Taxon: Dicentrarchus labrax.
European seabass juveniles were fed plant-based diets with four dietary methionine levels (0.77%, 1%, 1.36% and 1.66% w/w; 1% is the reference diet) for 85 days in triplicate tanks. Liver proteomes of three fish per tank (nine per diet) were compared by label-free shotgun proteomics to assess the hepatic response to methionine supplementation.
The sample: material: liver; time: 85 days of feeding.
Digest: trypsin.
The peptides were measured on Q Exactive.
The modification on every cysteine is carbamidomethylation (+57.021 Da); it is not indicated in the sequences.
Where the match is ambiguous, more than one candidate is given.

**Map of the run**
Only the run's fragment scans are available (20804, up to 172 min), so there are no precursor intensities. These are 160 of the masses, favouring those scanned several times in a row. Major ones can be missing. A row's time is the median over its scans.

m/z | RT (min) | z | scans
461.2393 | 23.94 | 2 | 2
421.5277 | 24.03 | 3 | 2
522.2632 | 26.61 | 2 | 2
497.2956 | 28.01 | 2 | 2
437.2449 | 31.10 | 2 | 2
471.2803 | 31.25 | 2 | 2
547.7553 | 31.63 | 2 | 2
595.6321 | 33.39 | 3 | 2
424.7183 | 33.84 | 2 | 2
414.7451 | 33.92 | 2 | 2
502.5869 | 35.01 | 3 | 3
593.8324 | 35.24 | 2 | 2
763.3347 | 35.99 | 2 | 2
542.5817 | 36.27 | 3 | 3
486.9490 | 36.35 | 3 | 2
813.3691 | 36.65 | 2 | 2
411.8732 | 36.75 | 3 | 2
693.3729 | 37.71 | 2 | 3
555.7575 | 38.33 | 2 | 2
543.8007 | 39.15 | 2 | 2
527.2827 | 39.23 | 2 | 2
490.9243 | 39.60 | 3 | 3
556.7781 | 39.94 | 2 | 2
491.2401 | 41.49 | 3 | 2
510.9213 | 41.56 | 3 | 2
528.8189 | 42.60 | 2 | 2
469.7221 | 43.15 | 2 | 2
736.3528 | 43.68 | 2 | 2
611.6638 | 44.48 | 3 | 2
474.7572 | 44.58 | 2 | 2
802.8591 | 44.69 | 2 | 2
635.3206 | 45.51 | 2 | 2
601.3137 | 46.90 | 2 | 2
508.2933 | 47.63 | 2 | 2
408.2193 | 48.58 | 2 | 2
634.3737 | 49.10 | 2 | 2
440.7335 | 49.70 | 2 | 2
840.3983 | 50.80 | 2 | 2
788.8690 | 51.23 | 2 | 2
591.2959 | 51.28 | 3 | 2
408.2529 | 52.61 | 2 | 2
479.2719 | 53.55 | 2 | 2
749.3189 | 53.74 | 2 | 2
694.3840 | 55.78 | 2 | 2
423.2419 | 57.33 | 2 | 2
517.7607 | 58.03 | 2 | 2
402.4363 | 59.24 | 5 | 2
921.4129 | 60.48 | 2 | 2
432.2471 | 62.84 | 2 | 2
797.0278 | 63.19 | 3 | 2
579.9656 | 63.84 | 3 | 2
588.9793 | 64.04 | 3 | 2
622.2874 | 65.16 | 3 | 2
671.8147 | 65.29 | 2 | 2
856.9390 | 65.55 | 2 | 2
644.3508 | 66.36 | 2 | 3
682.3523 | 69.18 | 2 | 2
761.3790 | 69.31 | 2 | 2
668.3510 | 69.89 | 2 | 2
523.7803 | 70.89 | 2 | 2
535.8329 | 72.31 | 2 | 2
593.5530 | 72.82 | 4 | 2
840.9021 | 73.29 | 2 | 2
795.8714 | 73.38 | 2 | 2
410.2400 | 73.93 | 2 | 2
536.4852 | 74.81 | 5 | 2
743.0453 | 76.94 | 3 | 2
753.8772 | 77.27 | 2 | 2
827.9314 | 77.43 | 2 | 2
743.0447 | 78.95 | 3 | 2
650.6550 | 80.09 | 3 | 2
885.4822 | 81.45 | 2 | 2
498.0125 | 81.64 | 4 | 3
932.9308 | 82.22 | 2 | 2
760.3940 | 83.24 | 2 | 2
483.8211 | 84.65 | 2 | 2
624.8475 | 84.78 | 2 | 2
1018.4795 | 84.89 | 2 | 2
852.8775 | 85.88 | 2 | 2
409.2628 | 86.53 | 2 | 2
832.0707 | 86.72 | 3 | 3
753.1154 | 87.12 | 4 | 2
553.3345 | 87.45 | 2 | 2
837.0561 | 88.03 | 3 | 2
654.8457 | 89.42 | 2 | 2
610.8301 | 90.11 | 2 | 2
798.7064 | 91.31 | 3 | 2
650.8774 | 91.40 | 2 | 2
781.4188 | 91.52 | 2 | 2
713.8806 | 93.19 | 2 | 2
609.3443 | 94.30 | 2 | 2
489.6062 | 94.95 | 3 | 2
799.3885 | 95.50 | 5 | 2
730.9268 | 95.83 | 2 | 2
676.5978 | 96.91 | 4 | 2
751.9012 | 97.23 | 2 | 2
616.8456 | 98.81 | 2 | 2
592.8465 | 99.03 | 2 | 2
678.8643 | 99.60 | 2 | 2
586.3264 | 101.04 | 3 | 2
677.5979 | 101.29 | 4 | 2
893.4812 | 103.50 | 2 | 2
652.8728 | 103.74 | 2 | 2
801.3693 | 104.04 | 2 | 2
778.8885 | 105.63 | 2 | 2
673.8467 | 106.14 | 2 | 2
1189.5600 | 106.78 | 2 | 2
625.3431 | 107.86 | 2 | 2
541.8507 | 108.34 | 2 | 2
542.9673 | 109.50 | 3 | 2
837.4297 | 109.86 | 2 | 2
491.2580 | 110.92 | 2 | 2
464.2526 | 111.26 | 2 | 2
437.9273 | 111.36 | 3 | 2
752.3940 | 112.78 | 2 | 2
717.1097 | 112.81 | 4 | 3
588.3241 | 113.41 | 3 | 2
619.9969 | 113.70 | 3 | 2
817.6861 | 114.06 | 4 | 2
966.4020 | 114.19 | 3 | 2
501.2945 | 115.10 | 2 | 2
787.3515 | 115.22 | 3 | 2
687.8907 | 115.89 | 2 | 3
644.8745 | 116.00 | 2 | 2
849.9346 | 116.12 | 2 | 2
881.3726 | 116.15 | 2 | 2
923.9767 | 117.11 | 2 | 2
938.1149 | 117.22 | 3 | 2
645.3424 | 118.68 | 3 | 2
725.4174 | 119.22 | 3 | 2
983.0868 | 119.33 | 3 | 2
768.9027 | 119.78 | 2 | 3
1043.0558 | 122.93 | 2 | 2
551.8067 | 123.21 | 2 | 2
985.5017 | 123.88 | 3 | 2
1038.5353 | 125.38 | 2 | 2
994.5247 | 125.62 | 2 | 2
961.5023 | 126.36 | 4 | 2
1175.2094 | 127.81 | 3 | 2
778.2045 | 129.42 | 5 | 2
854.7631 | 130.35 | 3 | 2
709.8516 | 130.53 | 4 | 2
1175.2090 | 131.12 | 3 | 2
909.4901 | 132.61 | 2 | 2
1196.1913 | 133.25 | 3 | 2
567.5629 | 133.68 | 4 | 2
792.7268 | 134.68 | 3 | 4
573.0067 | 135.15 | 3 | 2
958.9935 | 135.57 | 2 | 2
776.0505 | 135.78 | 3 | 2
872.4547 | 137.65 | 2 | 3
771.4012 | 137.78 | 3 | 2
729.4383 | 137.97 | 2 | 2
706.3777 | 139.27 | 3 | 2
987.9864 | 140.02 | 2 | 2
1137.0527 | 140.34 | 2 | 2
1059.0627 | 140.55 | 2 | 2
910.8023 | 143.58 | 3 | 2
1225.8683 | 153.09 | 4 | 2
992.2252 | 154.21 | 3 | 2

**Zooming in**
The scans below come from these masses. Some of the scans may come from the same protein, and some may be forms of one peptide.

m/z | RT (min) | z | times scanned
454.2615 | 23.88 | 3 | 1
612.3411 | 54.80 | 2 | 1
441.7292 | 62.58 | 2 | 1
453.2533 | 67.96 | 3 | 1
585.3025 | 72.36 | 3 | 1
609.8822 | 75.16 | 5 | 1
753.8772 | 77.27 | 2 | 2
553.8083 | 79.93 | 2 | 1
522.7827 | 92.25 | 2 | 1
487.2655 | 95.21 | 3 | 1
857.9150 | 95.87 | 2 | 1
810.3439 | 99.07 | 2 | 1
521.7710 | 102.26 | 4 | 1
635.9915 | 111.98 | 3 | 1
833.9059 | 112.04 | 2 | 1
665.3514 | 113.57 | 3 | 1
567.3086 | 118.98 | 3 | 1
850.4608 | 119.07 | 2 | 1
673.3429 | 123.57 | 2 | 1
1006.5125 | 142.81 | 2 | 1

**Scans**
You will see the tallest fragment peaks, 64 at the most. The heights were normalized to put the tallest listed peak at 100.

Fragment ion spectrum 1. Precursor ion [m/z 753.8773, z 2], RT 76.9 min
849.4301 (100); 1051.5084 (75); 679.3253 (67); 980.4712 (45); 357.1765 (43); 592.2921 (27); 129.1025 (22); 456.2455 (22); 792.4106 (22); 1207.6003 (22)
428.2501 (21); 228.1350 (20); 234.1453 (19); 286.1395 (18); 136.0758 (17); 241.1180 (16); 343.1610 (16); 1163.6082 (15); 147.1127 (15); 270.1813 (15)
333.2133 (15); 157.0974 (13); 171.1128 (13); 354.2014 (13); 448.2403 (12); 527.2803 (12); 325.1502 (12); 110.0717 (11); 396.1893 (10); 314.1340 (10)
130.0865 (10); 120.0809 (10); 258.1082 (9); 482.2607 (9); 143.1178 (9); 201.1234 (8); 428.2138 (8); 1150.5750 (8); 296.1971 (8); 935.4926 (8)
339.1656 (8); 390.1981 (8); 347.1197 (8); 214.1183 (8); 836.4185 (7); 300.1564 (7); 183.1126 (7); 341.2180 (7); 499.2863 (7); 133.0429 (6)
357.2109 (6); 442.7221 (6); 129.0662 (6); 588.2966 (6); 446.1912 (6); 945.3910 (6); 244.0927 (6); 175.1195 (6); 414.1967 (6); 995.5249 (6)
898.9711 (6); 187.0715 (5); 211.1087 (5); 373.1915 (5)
Proposed peptides:
  ADIGVAMGISGSDVSK, probability 99%
Source protein: Sodium/potassium-transporting ATPase subunit alpha (A0A0H4U807)
What each peak is:
129.1025 → y1-H2O
130.0865 → y1-NH3
143.1178 → int(IG-CO)
147.1127 → y1
157.0974 → int(GV)
171.1128 → int(IG)
183.1126 → int(IS-H2O)
187.0715 → b2
201.1234 → int(IS)
228.1350 → int(GVA)
234.1453 → y2
270.1813 → int(IGV)
286.1395 → int(DIG)
300.1564 → b3
333.2133 → y3
339.1656 → b4-H2O
341.2180 → int(IGVA)
347.1197 → int(SGSD)
357.1765 → b4
373.1915 → int(AMGI)
428.2501 → a5
448.2403 → y4
456.2455 → b5
499.2863 → a6
527.2803 → b6
592.2921 → y6
679.3253 → y7
792.4106 → y8
849.4301 → y9
980.4712 → y10
1051.5084 → y11
1150.5750 → y12
1207.6003 → y13

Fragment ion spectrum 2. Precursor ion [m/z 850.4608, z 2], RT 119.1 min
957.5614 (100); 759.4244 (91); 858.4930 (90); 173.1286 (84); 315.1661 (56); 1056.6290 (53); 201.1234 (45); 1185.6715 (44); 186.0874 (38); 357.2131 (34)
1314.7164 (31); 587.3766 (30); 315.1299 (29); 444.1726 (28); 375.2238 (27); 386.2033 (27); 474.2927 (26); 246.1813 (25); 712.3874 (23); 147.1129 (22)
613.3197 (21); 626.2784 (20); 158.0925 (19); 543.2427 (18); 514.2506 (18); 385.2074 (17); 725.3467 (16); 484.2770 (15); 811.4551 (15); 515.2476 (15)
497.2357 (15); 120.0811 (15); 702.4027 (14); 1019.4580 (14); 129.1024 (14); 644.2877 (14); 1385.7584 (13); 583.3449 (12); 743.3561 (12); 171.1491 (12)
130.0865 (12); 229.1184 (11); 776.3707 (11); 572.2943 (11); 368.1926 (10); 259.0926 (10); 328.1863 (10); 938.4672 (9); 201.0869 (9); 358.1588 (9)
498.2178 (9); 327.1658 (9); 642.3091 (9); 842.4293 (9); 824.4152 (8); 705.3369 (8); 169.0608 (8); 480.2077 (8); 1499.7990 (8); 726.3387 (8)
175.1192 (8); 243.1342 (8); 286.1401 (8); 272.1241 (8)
Proposed peptides:
  SINAEEVVVGDLVEVK, probability 99%
Source protein: Sodium/potassium-transporting ATPase subunit alpha (A0A0H4U807)
What each peak is:
129.1024 → y1-H2O
130.0865 → y1-NH3
147.1129 → y1
158.0925 → int(NA-CO)
173.1286 → a2
186.0874 → int(NA)
201.0869 → int(AE)
201.1234 → b2
229.1184 → int(EV)
246.1813 → y2
259.0926 → int(EE)
272.1241 → int(VGD)
286.1401 → int(GDL)
315.1299 → int(NAE)
315.1661 → b3
328.1863 → int(EVV)
357.2131 → y3-H2O
358.1588 → int(EEV)
368.1926 → b4-H2O
375.2238 → y3
385.2074 → int(VGDL)
386.2033 → b4
444.1726 → int(NAEE)
474.2927 → y4
497.2357 → b5-H2O
498.2178 → b5-NH3
515.2476 → b5
587.3766 → y5
626.2784 → b6-H2O
644.2877 → b6
702.4027 → y6
725.3467 → b7-H2O
743.3561 → b7
759.4244 → y7
824.4152 → b8-H2O
842.4293 → b8
858.4930 → y8
957.5614 → y9
1056.6290 → y10
1185.6715 → y11
1314.7164 → y12
1385.7584 → y13
1499.7990 → y14

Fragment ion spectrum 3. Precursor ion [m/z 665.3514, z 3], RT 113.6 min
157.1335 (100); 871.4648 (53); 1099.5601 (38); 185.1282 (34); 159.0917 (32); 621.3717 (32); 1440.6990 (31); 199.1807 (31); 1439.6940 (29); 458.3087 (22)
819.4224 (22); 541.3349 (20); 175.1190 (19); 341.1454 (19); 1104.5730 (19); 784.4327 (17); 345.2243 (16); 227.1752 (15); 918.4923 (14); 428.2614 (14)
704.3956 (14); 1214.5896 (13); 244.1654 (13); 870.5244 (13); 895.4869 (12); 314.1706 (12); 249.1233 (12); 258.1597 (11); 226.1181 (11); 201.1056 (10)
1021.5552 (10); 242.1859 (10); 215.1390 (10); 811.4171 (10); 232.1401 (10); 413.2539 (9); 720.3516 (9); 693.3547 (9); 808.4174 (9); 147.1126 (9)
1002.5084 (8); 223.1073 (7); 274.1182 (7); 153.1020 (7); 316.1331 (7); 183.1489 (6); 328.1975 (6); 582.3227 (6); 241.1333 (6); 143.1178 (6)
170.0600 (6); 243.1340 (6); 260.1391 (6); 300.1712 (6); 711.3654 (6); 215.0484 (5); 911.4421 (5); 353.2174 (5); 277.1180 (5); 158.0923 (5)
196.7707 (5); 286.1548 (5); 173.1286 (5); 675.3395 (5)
Proposed peptides:
  AIELKPQDPMSYYLLGR, probability 99%
Source protein: Regulator of microtubule dynamics protein 2 (LOC127379365, A0A8C4FA86)
What each peak is:
157.1335 → a2
158.0923 → y1-NH3
175.1190 → y1
185.1282 → b2
199.1807 → int(LL-CO)
215.1390 → int(IE-CO)
226.1181 → int(PQ)
227.1752 → int(LL)
232.1401 → y2
242.1859 → int(LK)
243.1340 → int(IE)
314.1706 → b3
316.1331 → int(PMS)
328.1975 → y3-NH3
341.1454 → int(PQD)
345.2243 → y3
458.3087 → y4
621.3717 → y5
720.3516 → y12 2+
784.4327 → y6
871.4648 → y7
895.4869 → b8
1002.5084 → y8
1099.5601 → y9
1214.5896 → y10
1439.6940 → y12
1440.6990 → y12 iso1

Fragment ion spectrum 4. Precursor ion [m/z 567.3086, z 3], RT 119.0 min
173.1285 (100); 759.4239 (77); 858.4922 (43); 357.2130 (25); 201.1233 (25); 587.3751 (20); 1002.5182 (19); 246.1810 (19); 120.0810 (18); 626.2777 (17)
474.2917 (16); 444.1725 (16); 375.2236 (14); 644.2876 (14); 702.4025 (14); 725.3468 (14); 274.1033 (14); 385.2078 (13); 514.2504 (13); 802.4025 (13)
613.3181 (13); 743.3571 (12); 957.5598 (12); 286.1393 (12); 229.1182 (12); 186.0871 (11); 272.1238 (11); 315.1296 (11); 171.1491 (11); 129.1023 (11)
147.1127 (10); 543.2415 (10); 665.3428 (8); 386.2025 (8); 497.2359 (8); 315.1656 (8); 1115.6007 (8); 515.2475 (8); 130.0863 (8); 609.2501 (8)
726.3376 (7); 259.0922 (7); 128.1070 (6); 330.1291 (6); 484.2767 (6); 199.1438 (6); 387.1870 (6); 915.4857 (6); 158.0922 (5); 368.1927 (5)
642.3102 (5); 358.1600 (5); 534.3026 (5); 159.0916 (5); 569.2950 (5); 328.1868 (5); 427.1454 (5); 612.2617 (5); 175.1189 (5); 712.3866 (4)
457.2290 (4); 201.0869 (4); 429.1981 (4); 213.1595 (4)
Same neutral mass as scan 2, at another charge and at about the same time. Shared peaks include scan 2's y2, y3, y4, y5, y6, y7, y8 and y9.
Proposed peptides:
  SINAEEVVVGDLVEVK, probability 99%
Source protein: Sodium/potassium-transporting ATPase subunit alpha (A0A0H4U807)
What each peak is:
129.1023 → y1-H2O
130.0863 → y1-NH3
147.1127 → y1
158.0922 → int(NA-CO)
171.1491 → int(VV-CO)
173.1285 → a2
186.0871 → int(NA)
199.1438 → int(VV)
201.0869 → int(AE)
201.1233 → b2
213.1595 → int(LV)
229.1182 → int(EV)
246.1810 → y2
259.0922 → int(EE)
272.1238 → int(VGD)
286.1393 → int(GDL)
315.1296 → int(NAE)
315.1656 → b3
328.1868 → int(EVV)
330.1291 → int(AEE)
357.2130 → y3-H2O
358.1600 → int(EEV)
368.1927 → b4-H2O
375.2236 → y3
385.2078 → int(VGDL)
386.2025 → b4
429.1981 → int(AEEV)
444.1725 → int(NAEE)
457.2290 → int(EEVV)
474.2917 → y4
497.2359 → b5-H2O
515.2475 → b5
587.3751 → y5
626.2777 → b6-H2O
644.2876 → b6
702.4025 → y6
725.3468 → b7-H2O
743.3571 → b7
759.4239 → y7
858.4922 → y8
957.5598 → y9

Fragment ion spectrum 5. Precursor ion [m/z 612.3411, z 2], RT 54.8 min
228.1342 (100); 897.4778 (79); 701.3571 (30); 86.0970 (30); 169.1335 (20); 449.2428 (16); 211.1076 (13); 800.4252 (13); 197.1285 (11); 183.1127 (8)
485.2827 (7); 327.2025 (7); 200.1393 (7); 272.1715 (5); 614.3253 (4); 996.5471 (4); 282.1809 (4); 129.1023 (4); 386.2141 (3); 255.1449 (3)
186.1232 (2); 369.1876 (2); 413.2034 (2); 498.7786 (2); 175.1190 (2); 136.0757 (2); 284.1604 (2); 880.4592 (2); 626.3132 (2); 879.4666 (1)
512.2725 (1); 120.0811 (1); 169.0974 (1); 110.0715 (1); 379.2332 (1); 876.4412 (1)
Proposed peptides:
  LNVPVSEVNPR, probability 99%
Source protein: Sodium/potassium-transporting ATPase subunit alpha (A0A0H4U807)
What each peak is:
86.0970 → imm. L/I
169.1335 → int(VP-CO)
175.1190 → y1
197.1285 → int(VP)
200.1393 → a2
211.1076 → b2-NH3
228.1342 → b2
255.1449 → y2-NH3
272.1715 → y2
284.1604 → int(PVS)
327.2025 → b3
369.1876 → y3-NH3
386.2141 → y3
413.2034 → int(PVSE)
449.2428 → y8 2+
485.2827 → y4
498.7786 → y9 2+
512.2725 → int(PVSEV)
614.3253 → y5
626.3132 → int(PVSEVN)
701.3571 → y6
800.4252 → y7
879.4666 → y8-H2O
880.4592 → y8-NH3
897.4778 → y8
996.5471 → y9

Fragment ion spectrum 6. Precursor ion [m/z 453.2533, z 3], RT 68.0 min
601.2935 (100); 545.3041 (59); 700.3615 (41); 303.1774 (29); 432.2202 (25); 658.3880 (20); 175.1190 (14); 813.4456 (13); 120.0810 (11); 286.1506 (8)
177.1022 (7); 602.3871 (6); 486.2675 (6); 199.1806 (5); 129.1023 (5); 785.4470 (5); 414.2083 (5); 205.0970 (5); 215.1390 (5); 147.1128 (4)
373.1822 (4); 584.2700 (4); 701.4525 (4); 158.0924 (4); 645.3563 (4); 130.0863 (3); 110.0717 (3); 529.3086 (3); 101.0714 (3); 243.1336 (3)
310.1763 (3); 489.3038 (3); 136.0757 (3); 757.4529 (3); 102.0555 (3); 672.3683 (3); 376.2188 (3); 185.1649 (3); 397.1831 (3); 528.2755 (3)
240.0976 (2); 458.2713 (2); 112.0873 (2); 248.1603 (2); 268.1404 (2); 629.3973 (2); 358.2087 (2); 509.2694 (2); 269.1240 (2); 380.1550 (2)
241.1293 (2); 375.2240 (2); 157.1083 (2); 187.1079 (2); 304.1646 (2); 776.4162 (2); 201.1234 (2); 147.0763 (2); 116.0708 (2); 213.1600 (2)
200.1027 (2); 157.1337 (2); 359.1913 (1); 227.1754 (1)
Proposed peptides:
  RESLDVLLEQR, probability 99%
Source protein: Regulator of microtubule dynamics protein 2 (LOC127379365, A0A8C4FA86)
What each peak is:
101.0714 → imm. Q
102.0555 → imm. E
112.0873 → imm. R-NH3
157.1083 → y1-H2O
158.0924 → y1-NH3
175.1190 → y1
185.1649 → int(VL-CO)
199.1806 → int(LL-CO)
201.1234 → int(SL)
213.1600 → int(VL)
215.1390 → int(LE-CO)
227.1754 → int(LL)
243.1336 → int(LE)
268.1404 → b2-H2O
269.1240 → b2-NH3
286.1506 → b2
303.1774 → y2
373.1822 → b3
414.2083 → y3-H2O
432.2202 → y3
458.2713 → a4
486.2675 → b4
528.2755 → y4-NH3
545.3041 → y4
584.2700 → b5-NH3
601.2935 → b5
658.3880 → y5
672.3683 → a6
700.3615 → b6
757.4529 → y6
785.4470 → a7
813.4456 → b7

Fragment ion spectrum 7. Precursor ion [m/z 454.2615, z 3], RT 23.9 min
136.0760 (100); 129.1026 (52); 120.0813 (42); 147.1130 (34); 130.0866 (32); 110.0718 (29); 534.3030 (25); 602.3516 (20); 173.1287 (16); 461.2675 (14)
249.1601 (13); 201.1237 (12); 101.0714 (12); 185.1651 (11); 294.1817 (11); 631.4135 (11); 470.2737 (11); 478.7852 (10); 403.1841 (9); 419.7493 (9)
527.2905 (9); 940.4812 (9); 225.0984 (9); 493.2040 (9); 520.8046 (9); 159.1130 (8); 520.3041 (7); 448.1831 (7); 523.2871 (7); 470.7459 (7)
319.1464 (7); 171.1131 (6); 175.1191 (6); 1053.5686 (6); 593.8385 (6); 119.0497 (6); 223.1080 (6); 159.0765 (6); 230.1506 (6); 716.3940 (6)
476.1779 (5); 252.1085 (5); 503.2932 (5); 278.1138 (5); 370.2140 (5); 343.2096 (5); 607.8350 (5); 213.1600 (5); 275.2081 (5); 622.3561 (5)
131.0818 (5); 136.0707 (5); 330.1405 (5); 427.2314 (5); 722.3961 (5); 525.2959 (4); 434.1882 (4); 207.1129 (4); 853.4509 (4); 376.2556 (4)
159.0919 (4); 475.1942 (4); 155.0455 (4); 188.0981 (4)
Proposed peptides:
  RRPETVVTQFK, probability 99%
Source protein: Myosin IHb (myo1hb, A0A8C4I6B6)
What each peak is:
101.0714 → imm. Q
120.0813 → imm. F
129.1026 → y1-H2O
130.0866 → y1-NH3
147.1130 → y1
294.1817 → y2
370.2140 → b6 2+
419.7493 → b7 2+
461.2675 → b8-H2O 2+
470.2737 → b8 2+
523.2871 → y4
525.2959 → b9-H2O 2+
534.3030 → b9 2+
593.8385 → y10-H2O 2+
607.8350 → b10 2+
622.3561 → y5
722.3961 → b6-NH3
Probably co-isolated: ASGNYATVISHNPETKK, 4+, precursor 454.99. Ions: b2 159.0765, y2 275.2081, b4 330.1405, y3 376.2556, b5 493.2040, y5 602.3516, y6 716.3940, y7 853.4509, y8 940.4812, y9 1053.5686

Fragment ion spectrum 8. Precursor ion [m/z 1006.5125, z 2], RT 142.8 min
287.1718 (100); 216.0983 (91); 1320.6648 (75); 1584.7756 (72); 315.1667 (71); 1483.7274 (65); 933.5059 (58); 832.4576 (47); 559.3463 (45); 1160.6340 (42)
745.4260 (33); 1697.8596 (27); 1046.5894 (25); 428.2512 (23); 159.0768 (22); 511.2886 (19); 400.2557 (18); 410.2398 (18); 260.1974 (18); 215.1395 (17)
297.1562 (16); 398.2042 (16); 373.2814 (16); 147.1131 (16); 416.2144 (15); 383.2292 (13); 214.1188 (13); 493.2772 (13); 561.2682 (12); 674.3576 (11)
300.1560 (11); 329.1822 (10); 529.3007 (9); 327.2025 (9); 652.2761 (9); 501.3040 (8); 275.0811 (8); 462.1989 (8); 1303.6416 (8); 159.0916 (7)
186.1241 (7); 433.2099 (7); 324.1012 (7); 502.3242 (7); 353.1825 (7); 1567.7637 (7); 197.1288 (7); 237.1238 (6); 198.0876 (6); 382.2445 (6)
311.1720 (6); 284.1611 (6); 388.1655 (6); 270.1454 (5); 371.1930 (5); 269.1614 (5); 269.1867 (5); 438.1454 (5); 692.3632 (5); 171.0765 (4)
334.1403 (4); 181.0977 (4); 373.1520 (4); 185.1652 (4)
Proposed peptides:
  TGGVLTYCNLTSWGELLK, probability 99%
Source protein: Guanidinoacetate N-methyltransferase (gamt, A0A8C4I4X9)
What each peak is:
147.1131 → y1
159.0768 → b2
159.0916 → imm. W
197.1288 → int(LT-H2O)
198.0876 → b3-H2O
214.1188 → int(GGV)
215.1395 → int(LT)
216.0983 → b3
260.1974 → y2
275.0811 → int(CN)
287.1718 → a4
297.1562 → b4-H2O
300.1560 → int(GEL)
311.1720 → int(NLT-H2O)
315.1667 → b4
324.1012 → int(YC)
327.2025 → int(GGVL)
329.1822 → int(NLT)
373.1520 → int(WGE)
373.2814 → y3
388.1655 → int(CNL)
400.2557 → a5
410.2398 → b5-H2O
416.2144 → int(NLTS)
428.2512 → b5
438.1454 → int(YCN)
501.3040 → a6
502.3242 → y4
511.2886 → b6-H2O
529.3007 → b6
559.3463 → y5
674.3576 → b7-H2O
692.3632 → b7
745.4260 → y6
832.4576 → y7
933.5059 → y8
1046.5894 → y9
1160.6340 → y10
1303.6416 → y11-NH3
1320.6648 → y11
1483.7274 → y12
1584.7756 → y13
1697.8596 → y14

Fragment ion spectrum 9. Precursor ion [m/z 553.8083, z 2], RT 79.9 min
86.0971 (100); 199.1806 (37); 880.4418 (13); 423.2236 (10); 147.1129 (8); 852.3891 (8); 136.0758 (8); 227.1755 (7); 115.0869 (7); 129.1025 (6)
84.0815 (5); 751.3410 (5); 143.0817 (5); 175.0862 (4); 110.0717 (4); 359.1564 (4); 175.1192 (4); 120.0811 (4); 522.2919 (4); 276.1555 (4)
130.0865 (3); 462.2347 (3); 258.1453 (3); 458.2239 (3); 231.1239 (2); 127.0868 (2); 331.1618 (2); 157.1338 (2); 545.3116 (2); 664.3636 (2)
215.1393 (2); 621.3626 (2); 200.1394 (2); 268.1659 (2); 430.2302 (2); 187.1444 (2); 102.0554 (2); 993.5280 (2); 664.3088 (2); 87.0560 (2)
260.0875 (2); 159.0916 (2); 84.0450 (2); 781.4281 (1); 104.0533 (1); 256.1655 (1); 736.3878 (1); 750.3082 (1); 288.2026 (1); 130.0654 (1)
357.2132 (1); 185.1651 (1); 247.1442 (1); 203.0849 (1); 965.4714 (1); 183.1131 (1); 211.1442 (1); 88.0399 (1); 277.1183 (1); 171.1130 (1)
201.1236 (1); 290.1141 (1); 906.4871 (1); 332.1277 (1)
Proposed peptides:
  LLGSDVVFEK, probability 99%
Source protein: Signal recognition particle subunit SRP72 (srp72, A0A8C4EPP8)
What each peak is:
84.0450 → imm. E-H2O
84.0815 → imm. K-NH3
86.0971 → imm. L/I
88.0399 → imm. D
102.0554 → imm. E
120.0811 → imm. F
129.1025 → y1-H2O
130.0865 → y1-NH3
147.1129 → y1
171.1130 → int(LG)
199.1806 → a2
227.1755 → b2
247.1442 → int(VF)
258.1453 → y2-H2O
260.0875 → int(GSD)
276.1555 → y2
277.1183 → int(FE)
359.1564 → int(GSDV)
423.2236 → y3
522.2919 → y4
621.3626 → y5
736.3878 → y6
880.4418 → y8
993.5280 → y9

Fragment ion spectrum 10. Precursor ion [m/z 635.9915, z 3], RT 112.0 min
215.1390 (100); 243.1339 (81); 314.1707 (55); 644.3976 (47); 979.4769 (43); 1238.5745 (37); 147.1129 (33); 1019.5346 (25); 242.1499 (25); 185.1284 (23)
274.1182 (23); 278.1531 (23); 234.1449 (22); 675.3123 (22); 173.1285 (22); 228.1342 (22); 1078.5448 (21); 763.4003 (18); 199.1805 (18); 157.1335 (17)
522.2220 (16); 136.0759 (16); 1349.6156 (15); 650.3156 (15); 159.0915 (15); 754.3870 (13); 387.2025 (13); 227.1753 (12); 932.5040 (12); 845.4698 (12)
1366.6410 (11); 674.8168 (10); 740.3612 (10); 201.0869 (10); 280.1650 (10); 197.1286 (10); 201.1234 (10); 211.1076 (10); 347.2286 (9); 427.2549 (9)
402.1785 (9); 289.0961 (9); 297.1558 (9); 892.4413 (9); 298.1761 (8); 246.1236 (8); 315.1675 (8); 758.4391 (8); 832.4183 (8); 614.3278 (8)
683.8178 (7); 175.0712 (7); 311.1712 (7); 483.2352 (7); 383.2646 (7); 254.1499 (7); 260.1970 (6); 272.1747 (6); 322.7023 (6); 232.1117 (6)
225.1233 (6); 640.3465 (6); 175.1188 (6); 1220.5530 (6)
Proposed peptides:
  LEALIQCVSELKDEMK, probability 99%
Source protein: Regulator of microtubule dynamics protein 2 (LOC127379365, A0A8C4FA86)
What each peak is:
147.1129 → y1
157.1335 → int(AL-CO)
185.1284 → int(AL)
199.1805 → int(LI-CO)
201.0869 → int(EA)
215.1390 → a2
225.1233 → b2-H2O
227.1753 → int(LI)
242.1499 → int(IQ)
243.1339 → b2
278.1531 → y2
289.0961 → int(QC)
314.1707 → b3
402.1785 → int(IQC)
427.2549 → b4
522.2220 → y4
650.3156 → y5
674.8168 → y11-H2O 2+
675.3123 → y11-NH3 2+
683.8178 → y11 2+
740.3612 → y12 2+
763.4003 → y6
832.4183 → y14 2+
892.4413 → y7
979.4769 → y8
1078.5448 → y9
1220.5530 → y10-H2O
1238.5745 → y10
1349.6156 → y11-NH3
1366.6410 → y11
Probably co-isolated: VQSWIASISSSNPSLISK, 3+, precursor 635.34. Ions: b2 228.1342, y2 234.1449, b3 315.1675, y3 347.2286, b5 614.3278, y6 644.3976, y7 758.4391, y8 845.4698, y9 932.5040, y10 1019.5346

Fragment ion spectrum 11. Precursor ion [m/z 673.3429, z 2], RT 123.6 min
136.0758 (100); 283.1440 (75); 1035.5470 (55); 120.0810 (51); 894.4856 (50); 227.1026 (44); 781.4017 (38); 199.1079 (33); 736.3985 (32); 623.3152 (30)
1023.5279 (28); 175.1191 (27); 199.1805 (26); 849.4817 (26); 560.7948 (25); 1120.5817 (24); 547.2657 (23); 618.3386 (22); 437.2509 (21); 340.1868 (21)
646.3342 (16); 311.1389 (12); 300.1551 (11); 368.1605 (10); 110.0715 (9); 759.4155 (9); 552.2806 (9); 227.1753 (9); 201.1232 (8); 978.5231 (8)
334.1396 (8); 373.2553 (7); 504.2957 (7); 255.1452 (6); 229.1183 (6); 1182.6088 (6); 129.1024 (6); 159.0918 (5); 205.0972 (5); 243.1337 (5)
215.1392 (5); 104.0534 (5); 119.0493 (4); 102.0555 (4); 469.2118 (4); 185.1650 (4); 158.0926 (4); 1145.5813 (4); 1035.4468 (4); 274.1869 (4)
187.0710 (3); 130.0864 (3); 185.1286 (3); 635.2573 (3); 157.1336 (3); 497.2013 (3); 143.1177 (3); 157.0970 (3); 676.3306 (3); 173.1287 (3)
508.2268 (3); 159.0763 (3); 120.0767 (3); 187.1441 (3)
Proposed peptides:
  YFGELLADVYR, probability 99%
Source protein: POF1B actin binding protein (pof1b, A0A8P4GFX7)
What each peak is:
102.0555 → imm. E
120.0810 → imm. F
136.0758 → imm. Y
157.1336 → int(LA-CO)
158.0926 → y1-NH3
159.0763 → int(GE-CO)
175.1191 → y1
185.1286 → int(LA)
187.0710 → int(GE)
205.0972 → int(FG)
215.1392 → int(EL-CO)
243.1337 → int(EL)
283.1440 → a2
300.1551 → int(GEL)
311.1389 → b2
334.1396 → int(FGE)
368.1605 → b3
437.2509 → y3
469.2118 → a4
497.2013 → b4
552.2806 → y4
623.3152 → y5
736.3985 → y6
849.4817 → y7
978.5231 → y8
1035.5470 → y9
1182.6088 → y10
Probably co-isolated: LLPELYNMVVR, 2+, precursor 673.88. Ions: b2 227.1753, y2 274.1869, y3 373.2553, y4 504.2957, y5 618.3386, y6 781.4017, y7 894.4856, y8 1023.5279, y9 1120.5817

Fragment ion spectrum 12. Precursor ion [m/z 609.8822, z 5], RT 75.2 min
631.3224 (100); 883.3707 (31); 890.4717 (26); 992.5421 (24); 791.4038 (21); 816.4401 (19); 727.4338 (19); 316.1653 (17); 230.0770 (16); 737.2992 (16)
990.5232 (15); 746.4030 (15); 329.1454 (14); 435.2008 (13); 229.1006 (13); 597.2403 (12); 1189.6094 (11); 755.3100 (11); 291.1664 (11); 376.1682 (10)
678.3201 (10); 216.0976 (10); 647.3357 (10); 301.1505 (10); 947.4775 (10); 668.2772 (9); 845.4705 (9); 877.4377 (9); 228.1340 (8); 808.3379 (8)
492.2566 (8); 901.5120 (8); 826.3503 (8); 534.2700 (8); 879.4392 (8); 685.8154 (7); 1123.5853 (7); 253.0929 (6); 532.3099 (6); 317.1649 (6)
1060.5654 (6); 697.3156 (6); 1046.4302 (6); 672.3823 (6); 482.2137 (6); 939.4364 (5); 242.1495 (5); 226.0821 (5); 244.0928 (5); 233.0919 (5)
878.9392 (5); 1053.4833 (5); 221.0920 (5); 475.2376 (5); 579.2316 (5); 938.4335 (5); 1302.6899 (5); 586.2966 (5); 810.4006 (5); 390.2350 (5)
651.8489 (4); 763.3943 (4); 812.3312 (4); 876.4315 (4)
Proposed peptides:
  ASWHDASAGYNETDTHLEIMGKPVMER, probability 99%
Source protein: Guanidinoacetate N-methyltransferase (gamt, A0A8C4I4X9)
What each peak is:
216.0976 → int(SAG)
221.0920 → int(GY)
226.0821 → int(NE-H2O)
244.0928 → int(NE)
253.0929 → int(HD)
316.1653 → y5 2+
317.1649 → a3
435.2008 → y3
482.2137 → b4
534.2700 → y4
579.2316 → b5-H2O
586.2966 → y15 3+
597.2403 → b5
631.3224 → y5
651.8489 → y11 2+
668.2772 → b6
737.2992 → b7-H2O
755.3100 → b7
808.3379 → b8-H2O
816.4401 → y7
826.3503 → b8
878.9392 → y15 2+
879.4392 → y15 2+ iso1
883.3707 → b9
947.4775 → y8
1046.4302 → b10
1060.5654 → y9
1189.6094 → y10
1302.6899 → y11

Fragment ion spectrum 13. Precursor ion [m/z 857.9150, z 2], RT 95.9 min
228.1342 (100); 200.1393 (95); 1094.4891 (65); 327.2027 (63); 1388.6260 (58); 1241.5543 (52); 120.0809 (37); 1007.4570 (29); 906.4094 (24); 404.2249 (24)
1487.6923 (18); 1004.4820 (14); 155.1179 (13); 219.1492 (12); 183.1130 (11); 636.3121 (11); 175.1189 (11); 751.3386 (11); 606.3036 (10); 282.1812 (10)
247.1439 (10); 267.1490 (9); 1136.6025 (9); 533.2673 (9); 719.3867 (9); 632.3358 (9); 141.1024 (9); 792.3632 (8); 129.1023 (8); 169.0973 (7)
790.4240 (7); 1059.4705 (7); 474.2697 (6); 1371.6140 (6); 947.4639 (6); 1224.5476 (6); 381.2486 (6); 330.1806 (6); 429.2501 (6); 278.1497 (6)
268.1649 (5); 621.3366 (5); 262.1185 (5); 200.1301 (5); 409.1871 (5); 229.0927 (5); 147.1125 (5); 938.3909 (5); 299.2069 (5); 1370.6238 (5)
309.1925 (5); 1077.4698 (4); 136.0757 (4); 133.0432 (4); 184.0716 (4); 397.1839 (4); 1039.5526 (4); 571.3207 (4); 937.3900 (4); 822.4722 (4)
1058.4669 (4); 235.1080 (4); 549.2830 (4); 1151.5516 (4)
Proposed peptides:
  NIVFFSTNCVEGTAR, probability 99%
Source protein: Sodium/potassium-transporting ATPase subunit alpha (A0A0H4U807)
What each peak is:
120.0809 → imm. F
133.0432 → imm. C(cam)
175.1189 → y1
200.1393 → a2
219.1492 → int(VF-CO)
228.1342 → b2
235.1080 → int(FS)
247.1439 → int(VF)
299.2069 → a3
309.1925 → b3-H2O
327.2027 → b3
330.1806 → y3-NH3
404.2249 → y4
474.2697 → b4
533.2673 → y5
621.3366 → b5
632.3358 → y6
792.3632 → y7
906.4094 → y8
1007.4570 → y9
1077.4698 → y10-NH3
1094.4891 → y10
1241.5543 → y11
1370.6238 → y12-H2O
1388.6260 → y12
1487.6923 → y13

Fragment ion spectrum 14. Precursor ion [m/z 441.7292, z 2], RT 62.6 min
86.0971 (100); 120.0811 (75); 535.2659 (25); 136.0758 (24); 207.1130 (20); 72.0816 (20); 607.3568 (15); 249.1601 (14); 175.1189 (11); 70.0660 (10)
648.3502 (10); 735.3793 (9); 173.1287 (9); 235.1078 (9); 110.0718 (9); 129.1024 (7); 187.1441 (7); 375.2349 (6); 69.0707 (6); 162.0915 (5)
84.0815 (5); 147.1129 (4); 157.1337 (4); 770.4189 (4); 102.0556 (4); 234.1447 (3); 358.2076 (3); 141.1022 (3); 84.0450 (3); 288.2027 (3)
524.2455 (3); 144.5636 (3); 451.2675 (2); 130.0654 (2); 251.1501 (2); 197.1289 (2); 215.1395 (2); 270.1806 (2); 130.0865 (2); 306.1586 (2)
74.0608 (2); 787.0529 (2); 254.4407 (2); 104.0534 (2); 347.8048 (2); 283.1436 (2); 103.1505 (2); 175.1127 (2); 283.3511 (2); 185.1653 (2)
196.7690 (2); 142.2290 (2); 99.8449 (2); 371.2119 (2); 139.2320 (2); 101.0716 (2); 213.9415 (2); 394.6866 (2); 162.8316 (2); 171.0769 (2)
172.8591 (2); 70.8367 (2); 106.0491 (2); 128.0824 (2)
Proposed peptides:
  FSICSIR, probability 99%
Source protein: Disintegrin and metalloproteinase domain-containing protein 10 (adam10a, A0A8C4GXJ2)
What each peak is:
86.0971 → imm. L/I
120.0811 → imm. F
175.1189 → y1
207.1130 → a2
235.1078 → b2
288.2027 → y2
358.2076 → y3-NH3
375.2349 → y3
535.2659 → y4
648.3502 → y5
735.3793 → y6

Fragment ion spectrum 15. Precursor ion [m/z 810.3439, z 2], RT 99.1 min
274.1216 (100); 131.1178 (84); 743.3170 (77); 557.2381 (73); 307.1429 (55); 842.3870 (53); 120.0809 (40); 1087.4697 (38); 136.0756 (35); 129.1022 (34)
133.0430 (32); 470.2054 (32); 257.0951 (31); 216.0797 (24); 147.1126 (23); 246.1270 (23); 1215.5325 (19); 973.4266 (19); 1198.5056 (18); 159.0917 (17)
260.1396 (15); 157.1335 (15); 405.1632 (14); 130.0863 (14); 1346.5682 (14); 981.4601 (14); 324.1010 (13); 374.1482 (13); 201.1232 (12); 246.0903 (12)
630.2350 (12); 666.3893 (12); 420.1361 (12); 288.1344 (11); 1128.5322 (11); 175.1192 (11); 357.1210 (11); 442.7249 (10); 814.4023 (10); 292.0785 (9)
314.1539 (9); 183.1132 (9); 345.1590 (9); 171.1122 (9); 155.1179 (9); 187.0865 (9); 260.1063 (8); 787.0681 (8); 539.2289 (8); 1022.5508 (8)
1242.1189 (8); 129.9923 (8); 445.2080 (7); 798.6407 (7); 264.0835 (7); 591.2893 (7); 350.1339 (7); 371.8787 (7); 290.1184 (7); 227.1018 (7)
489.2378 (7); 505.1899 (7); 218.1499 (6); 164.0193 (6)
Proposed peptides:
  LCMQNMVWSYCK, probability 99%
Source protein: Myosin Ic, paralog b (LOC127361914, A0A8C4EQU7)
What each peak is:
129.1022 → y1-H2O
130.0863 → y1-NH3
133.0430 → imm. C(cam)
136.0756 → imm. Y
147.1126 → y1
159.0917 → imm. W
246.0903 → int(NM)
246.1270 → a2
260.1063 → int(MQ)
264.0835 → int(CM-CO)
274.1216 → b2
290.1184 → y2-NH3
292.0785 → int(CM)
307.1429 → y2
324.1010 → int(YC)
345.1590 → int(NMV)
374.1482 → int(MQN)
405.1632 → b3
420.1361 → int(CMQ)
470.2054 → y3
505.1899 → int(MQNM)
539.2289 → y4-H2O
557.2381 → y4
630.2350 → b5-NH3
743.3170 → y5
842.3870 → y6
973.4266 → y7
1087.4697 → y8
1198.5056 → y9-NH3
1215.5325 → y9
1346.5682 → y10

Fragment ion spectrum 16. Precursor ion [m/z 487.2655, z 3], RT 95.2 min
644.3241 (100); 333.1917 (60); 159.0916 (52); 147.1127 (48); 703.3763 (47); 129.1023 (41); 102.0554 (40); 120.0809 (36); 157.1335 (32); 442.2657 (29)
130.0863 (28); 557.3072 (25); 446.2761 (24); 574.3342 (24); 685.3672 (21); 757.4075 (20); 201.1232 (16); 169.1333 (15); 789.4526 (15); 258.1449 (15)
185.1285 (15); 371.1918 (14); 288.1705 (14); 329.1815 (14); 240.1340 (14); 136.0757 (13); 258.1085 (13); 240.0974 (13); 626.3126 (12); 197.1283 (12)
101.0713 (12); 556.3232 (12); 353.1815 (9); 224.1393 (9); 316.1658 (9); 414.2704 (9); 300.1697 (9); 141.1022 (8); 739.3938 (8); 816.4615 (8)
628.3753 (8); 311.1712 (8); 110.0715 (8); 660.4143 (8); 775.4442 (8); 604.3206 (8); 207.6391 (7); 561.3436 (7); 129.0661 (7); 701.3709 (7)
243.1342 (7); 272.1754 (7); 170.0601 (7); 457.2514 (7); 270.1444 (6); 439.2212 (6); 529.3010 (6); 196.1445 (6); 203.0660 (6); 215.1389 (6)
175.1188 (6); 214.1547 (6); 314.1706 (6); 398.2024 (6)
Proposed peptides:
  KEAISDLEQLWK, probability 99%
Source protein: Signal recognition particle subunit SRP72 (srp72, A0A8C4EPP8)
What each peak is:
101.0713 → imm. Q
102.0554 → imm. E
129.1023 → y1-H2O
130.0863 → y1-NH3
147.1127 → y1
157.1335 → int(AI-CO)
159.0916 → imm. W
185.1285 → int(AI)
201.1232 → int(IS)
203.0660 → int(SD)
215.1389 → int(LE-CO)
240.0974 → int(EQ-H2O)
240.1340 → b2-H2O
243.1342 → int(LE)
258.1085 → int(EQ)
258.1449 → b2
272.1754 → int(LW-CO)
300.1697 → int(LW)
311.1712 → b3-H2O
314.1706 → int(EAI)
316.1658 → y2-NH3
329.1815 → b3
333.1917 → y2
353.1815 → int(LEQ-H2O)
371.1918 → int(LEQ)
414.2704 → a4
442.2657 → b4
446.2761 → y3
529.3010 → b5
556.3232 → y4-H2O
557.3072 → y4-NH3
574.3342 → y4
626.3126 → b6-H2O
644.3241 → b6
685.3672 → y5-H2O
703.3763 → y5
739.3938 → b7-H2O
757.4075 → b7
816.4615 → y6

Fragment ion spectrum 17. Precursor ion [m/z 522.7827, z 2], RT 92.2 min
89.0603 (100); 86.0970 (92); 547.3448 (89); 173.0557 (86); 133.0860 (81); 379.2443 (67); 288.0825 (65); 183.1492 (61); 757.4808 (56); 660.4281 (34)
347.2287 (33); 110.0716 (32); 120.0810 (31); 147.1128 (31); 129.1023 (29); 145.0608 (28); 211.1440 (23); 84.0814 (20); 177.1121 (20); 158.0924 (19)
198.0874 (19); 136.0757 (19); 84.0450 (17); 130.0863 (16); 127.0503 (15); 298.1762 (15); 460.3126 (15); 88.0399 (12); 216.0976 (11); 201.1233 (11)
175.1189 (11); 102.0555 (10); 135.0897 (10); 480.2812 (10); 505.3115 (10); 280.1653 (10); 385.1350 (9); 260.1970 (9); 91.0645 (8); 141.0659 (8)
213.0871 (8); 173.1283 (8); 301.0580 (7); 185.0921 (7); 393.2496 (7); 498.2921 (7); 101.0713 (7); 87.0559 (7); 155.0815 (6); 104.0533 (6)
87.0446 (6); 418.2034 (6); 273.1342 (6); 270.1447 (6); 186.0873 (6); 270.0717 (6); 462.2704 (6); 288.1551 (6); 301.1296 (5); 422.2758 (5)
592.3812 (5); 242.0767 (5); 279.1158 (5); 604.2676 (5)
Proposed peptides:
  N(deam)GDPISISLK, probability 98%
Source protein: Coronin (coro1ca, A0A8P4KB27)
What each peak is:
84.0814 → imm. K-NH3
86.0970 → imm. L/I
88.0399 → a1
129.1023 → y1-H2O
130.0863 → y1-NH3
145.0608 → a2
147.1128 → y1
173.0557 → b2
173.1283 → int(IS-CO)
183.1492 → int(PI-CO)
185.0921 → int(DP-CO)
201.1233 → int(IS)
211.1440 → int(PI)
213.0871 → int(DP)
260.1970 → y2
270.0717 → b3-H2O
270.1447 → int(SIS-H2O)
280.1653 → int(PIS-H2O)
288.0825 → b3
288.1551 → int(SIS)
298.1762 → int(PIS)
347.2287 → y3
379.2443 → y7 2+
385.1350 → b4
460.3126 → y4
498.2921 → int(PISIS)
547.3448 → y5
660.4281 → y6
757.4808 → y7

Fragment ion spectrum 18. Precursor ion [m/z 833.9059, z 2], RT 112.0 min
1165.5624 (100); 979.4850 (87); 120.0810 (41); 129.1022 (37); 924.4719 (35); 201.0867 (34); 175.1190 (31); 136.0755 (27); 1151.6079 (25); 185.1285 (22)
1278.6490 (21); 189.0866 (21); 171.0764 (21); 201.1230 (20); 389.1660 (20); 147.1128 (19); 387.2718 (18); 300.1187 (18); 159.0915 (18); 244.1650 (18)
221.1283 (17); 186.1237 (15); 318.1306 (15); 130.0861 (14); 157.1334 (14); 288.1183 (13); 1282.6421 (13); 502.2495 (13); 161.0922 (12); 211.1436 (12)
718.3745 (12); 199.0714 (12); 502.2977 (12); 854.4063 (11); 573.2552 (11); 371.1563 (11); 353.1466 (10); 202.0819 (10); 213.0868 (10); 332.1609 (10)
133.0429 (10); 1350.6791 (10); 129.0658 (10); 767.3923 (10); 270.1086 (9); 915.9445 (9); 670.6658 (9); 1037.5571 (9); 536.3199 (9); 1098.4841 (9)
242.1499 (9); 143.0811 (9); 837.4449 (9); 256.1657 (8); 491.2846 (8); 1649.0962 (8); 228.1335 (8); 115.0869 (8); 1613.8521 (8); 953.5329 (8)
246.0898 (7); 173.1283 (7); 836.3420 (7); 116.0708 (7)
Proposed peptides:
  TSEALWFNSEDIVR, probability 99%
Source protein: Large ribosomal subunit protein uL1m (mrpl1, A0A8C4EPM5)
What each peak is:
120.0810 → imm. F
157.1334 → int(AL-CO)
159.0915 → imm. W
161.0922 → a2
171.0764 → b2-H2O
175.1190 → y1
185.1285 → int(AL)
189.0866 → b2
201.0867 → int(EA)
202.0819 → int(NS)
270.1086 → int(SEA-H2O)
288.1183 → int(SEA)
300.1187 → b3-H2O
318.1306 → b3
371.1563 → b4-H2O
387.2718 → y3
389.1660 → b4
502.2495 → b5
502.2977 → y4
718.3745 → y6
979.4850 → y8
1165.5624 → y9
1278.6490 → y10

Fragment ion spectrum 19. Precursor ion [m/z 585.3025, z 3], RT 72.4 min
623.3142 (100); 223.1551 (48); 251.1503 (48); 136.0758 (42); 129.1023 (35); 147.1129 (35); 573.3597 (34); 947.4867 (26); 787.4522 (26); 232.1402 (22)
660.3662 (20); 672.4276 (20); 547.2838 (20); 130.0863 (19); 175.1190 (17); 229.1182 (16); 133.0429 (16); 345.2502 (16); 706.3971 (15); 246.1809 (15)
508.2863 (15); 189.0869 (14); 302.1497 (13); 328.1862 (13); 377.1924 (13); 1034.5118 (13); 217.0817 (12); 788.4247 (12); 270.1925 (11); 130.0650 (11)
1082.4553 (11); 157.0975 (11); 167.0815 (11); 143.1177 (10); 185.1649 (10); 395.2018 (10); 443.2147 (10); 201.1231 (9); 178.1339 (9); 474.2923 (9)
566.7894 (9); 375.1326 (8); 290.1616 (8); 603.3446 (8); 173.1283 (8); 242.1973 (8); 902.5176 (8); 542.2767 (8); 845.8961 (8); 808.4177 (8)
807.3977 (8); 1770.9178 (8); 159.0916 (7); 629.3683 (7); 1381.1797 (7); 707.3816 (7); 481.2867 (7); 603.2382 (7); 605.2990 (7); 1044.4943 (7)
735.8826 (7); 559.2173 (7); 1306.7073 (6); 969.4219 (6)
Proposed peptides:
  HIGSIDPSCDVVEVVK, probability 90%
Source protein: Protein-serine/threonine kinase (A0A8C4GUY5)
What each peak is:
129.1023 → y1-H2O
130.0863 → y1-NH3
133.0429 → imm. C(cam)
147.1129 → y1
173.1283 → y3 2+
201.1231 → int(SI)
223.1551 → a2
229.1182 → int(ID)
246.1809 → y2
251.1503 → b2
290.1616 → b3-H2O
328.1862 → int(VVE)
345.2502 → y3
375.1326 → int(CDV)
377.1924 → b4-H2O
395.2018 → b4
443.2147 → int(DVVE)
474.2923 → y4
508.2863 → b5
559.2173 → int(PSCDV)
573.3597 → y5
605.2990 → b6-H2O
623.3142 → b6
672.4276 → y6
787.4522 → y7
807.3977 → b8
947.4867 → y8
1034.5118 → y9
1082.4553 → b10

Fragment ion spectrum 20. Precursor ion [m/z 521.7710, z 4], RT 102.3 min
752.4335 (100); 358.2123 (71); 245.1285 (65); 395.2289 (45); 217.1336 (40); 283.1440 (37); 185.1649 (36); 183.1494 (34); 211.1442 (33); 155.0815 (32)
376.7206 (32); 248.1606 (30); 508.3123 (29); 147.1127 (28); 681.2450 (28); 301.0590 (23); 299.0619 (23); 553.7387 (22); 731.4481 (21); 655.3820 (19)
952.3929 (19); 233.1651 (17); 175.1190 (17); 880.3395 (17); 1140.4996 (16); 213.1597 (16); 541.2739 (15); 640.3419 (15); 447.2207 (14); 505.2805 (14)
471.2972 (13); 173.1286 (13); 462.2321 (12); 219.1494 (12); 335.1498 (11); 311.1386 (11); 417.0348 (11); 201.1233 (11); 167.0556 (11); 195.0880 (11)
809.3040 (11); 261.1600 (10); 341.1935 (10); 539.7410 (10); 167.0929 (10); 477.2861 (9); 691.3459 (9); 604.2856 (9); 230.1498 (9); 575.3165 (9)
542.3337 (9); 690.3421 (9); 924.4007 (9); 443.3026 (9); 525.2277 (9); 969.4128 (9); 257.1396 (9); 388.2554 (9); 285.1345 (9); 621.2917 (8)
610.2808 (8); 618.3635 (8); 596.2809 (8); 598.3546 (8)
Proposed peptides:
  GPSSESMHVGHLIPFIFTK, probability 99%
Source protein: Tryptophan--tRNA ligase, cytoplasmic (wars1, A0A8C4DBT9)
What each peak is:
147.1127 → y1
155.0815 → b2
230.1498 → y2-H2O
248.1606 → y2
311.1386 → b4-H2O
358.2123 → int(IPF)
376.7206 → y6 2+
395.2289 → y3
471.2972 → int(LIPF)
505.2805 → int(PFIF)
508.3123 → y4
553.7387 → b11 2+
610.2808 → b12 2+
655.3820 → y5
752.4335 → y6
969.4128 → b10

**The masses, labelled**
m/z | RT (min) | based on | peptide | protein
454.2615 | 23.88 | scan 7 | RRPETVVTQFK | myo1hb
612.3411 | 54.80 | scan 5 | LNVPVSEVNPR | Sodium/potassium-transporting ATPase subunit alpha (A0A0H4U807)
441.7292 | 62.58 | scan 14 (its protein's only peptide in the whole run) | FSICSIR | adam10a (rests on one peptide)
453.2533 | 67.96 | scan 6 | RESLDVLLEQR | Regulator of microtubule dynamics protein 2 (A0A8C4FA86)
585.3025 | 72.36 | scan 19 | HIGSIDPSCDVVEVVK | Protein-serine/threonine kinase (A0A8C4GUY5)
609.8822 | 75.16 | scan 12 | ASWHDASAGYNETDTHLEIMGKPVMER | gamt
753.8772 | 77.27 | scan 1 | ADIGVAMGISGSDVSK | Sodium/potassium-transporting ATPase subunit alpha (A0A0H4U807)
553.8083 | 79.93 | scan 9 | LLGSDVVFEK | srp72
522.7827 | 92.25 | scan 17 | N(deam)GDPISISLK | coro1ca
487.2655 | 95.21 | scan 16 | KEAISDLEQLWK | srp72
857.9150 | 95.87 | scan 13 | NIVFFSTNCVEGTAR | Sodium/potassium-transporting ATPase subunit alpha (A0A0H4U807)
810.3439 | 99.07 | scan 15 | LCMQNMVWSYCK | Myosin Ic, paralog b (A0A8C4EQU7)
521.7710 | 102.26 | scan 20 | GPSSESMHVGHLIPFIFTK | wars1
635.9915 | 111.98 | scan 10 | LEALIQCVSELKDEMK | Regulator of microtubule dynamics protein 2 (A0A8C4FA86)
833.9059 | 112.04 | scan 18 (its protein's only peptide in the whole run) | TSEALWFNSEDIVR | mrpl1 (rests on one peptide)
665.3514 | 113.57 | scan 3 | AIELKPQDPMSYYLLGR | Regulator of microtubule dynamics protein 2 (A0A8C4FA86)
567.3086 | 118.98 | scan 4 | SINAEEVVVGDLVEVK | Sodium/potassium-transporting ATPase subunit alpha (A0A0H4U807)
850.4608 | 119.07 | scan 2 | SINAEEVVVGDLVEVK | Sodium/potassium-transporting ATPase subunit alpha (A0A0H4U807)
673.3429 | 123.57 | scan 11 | YFGELLADVYR | pof1b
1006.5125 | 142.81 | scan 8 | TGGVLTYCNLTSWGELLK | gamt

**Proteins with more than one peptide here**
- Scans 1, 2, 4, 5 and 13: 4 peptides of Sodium/potassium-transporting ATPase subunit alpha (A0A0H4U807). These scans cover residues 181-196, 243-257, 650-660 and 730-745 of its 1025 residues.
- Scans 3, 6 and 10: 3 peptides of Regulator of microtubule dynamics protein 2 (LOC127379365, A0A8C4FA86). These scans cover residues 73-88, 197-207 and 295-311 of its 410 residues.
- Scans 8 and 12: 2 peptides of Guanidinoacetate N-methyltransferase (gamt, A0A8C4I4X9). These scans cover residues 17-43 and 161-178 of its 235 residues.
- Scans 9 and 16: 2 peptides of Signal recognition particle subunit SRP72 (srp72, A0A8C4EPP8). These scans cover residues 76-85 and 465-476 of its 673 residues.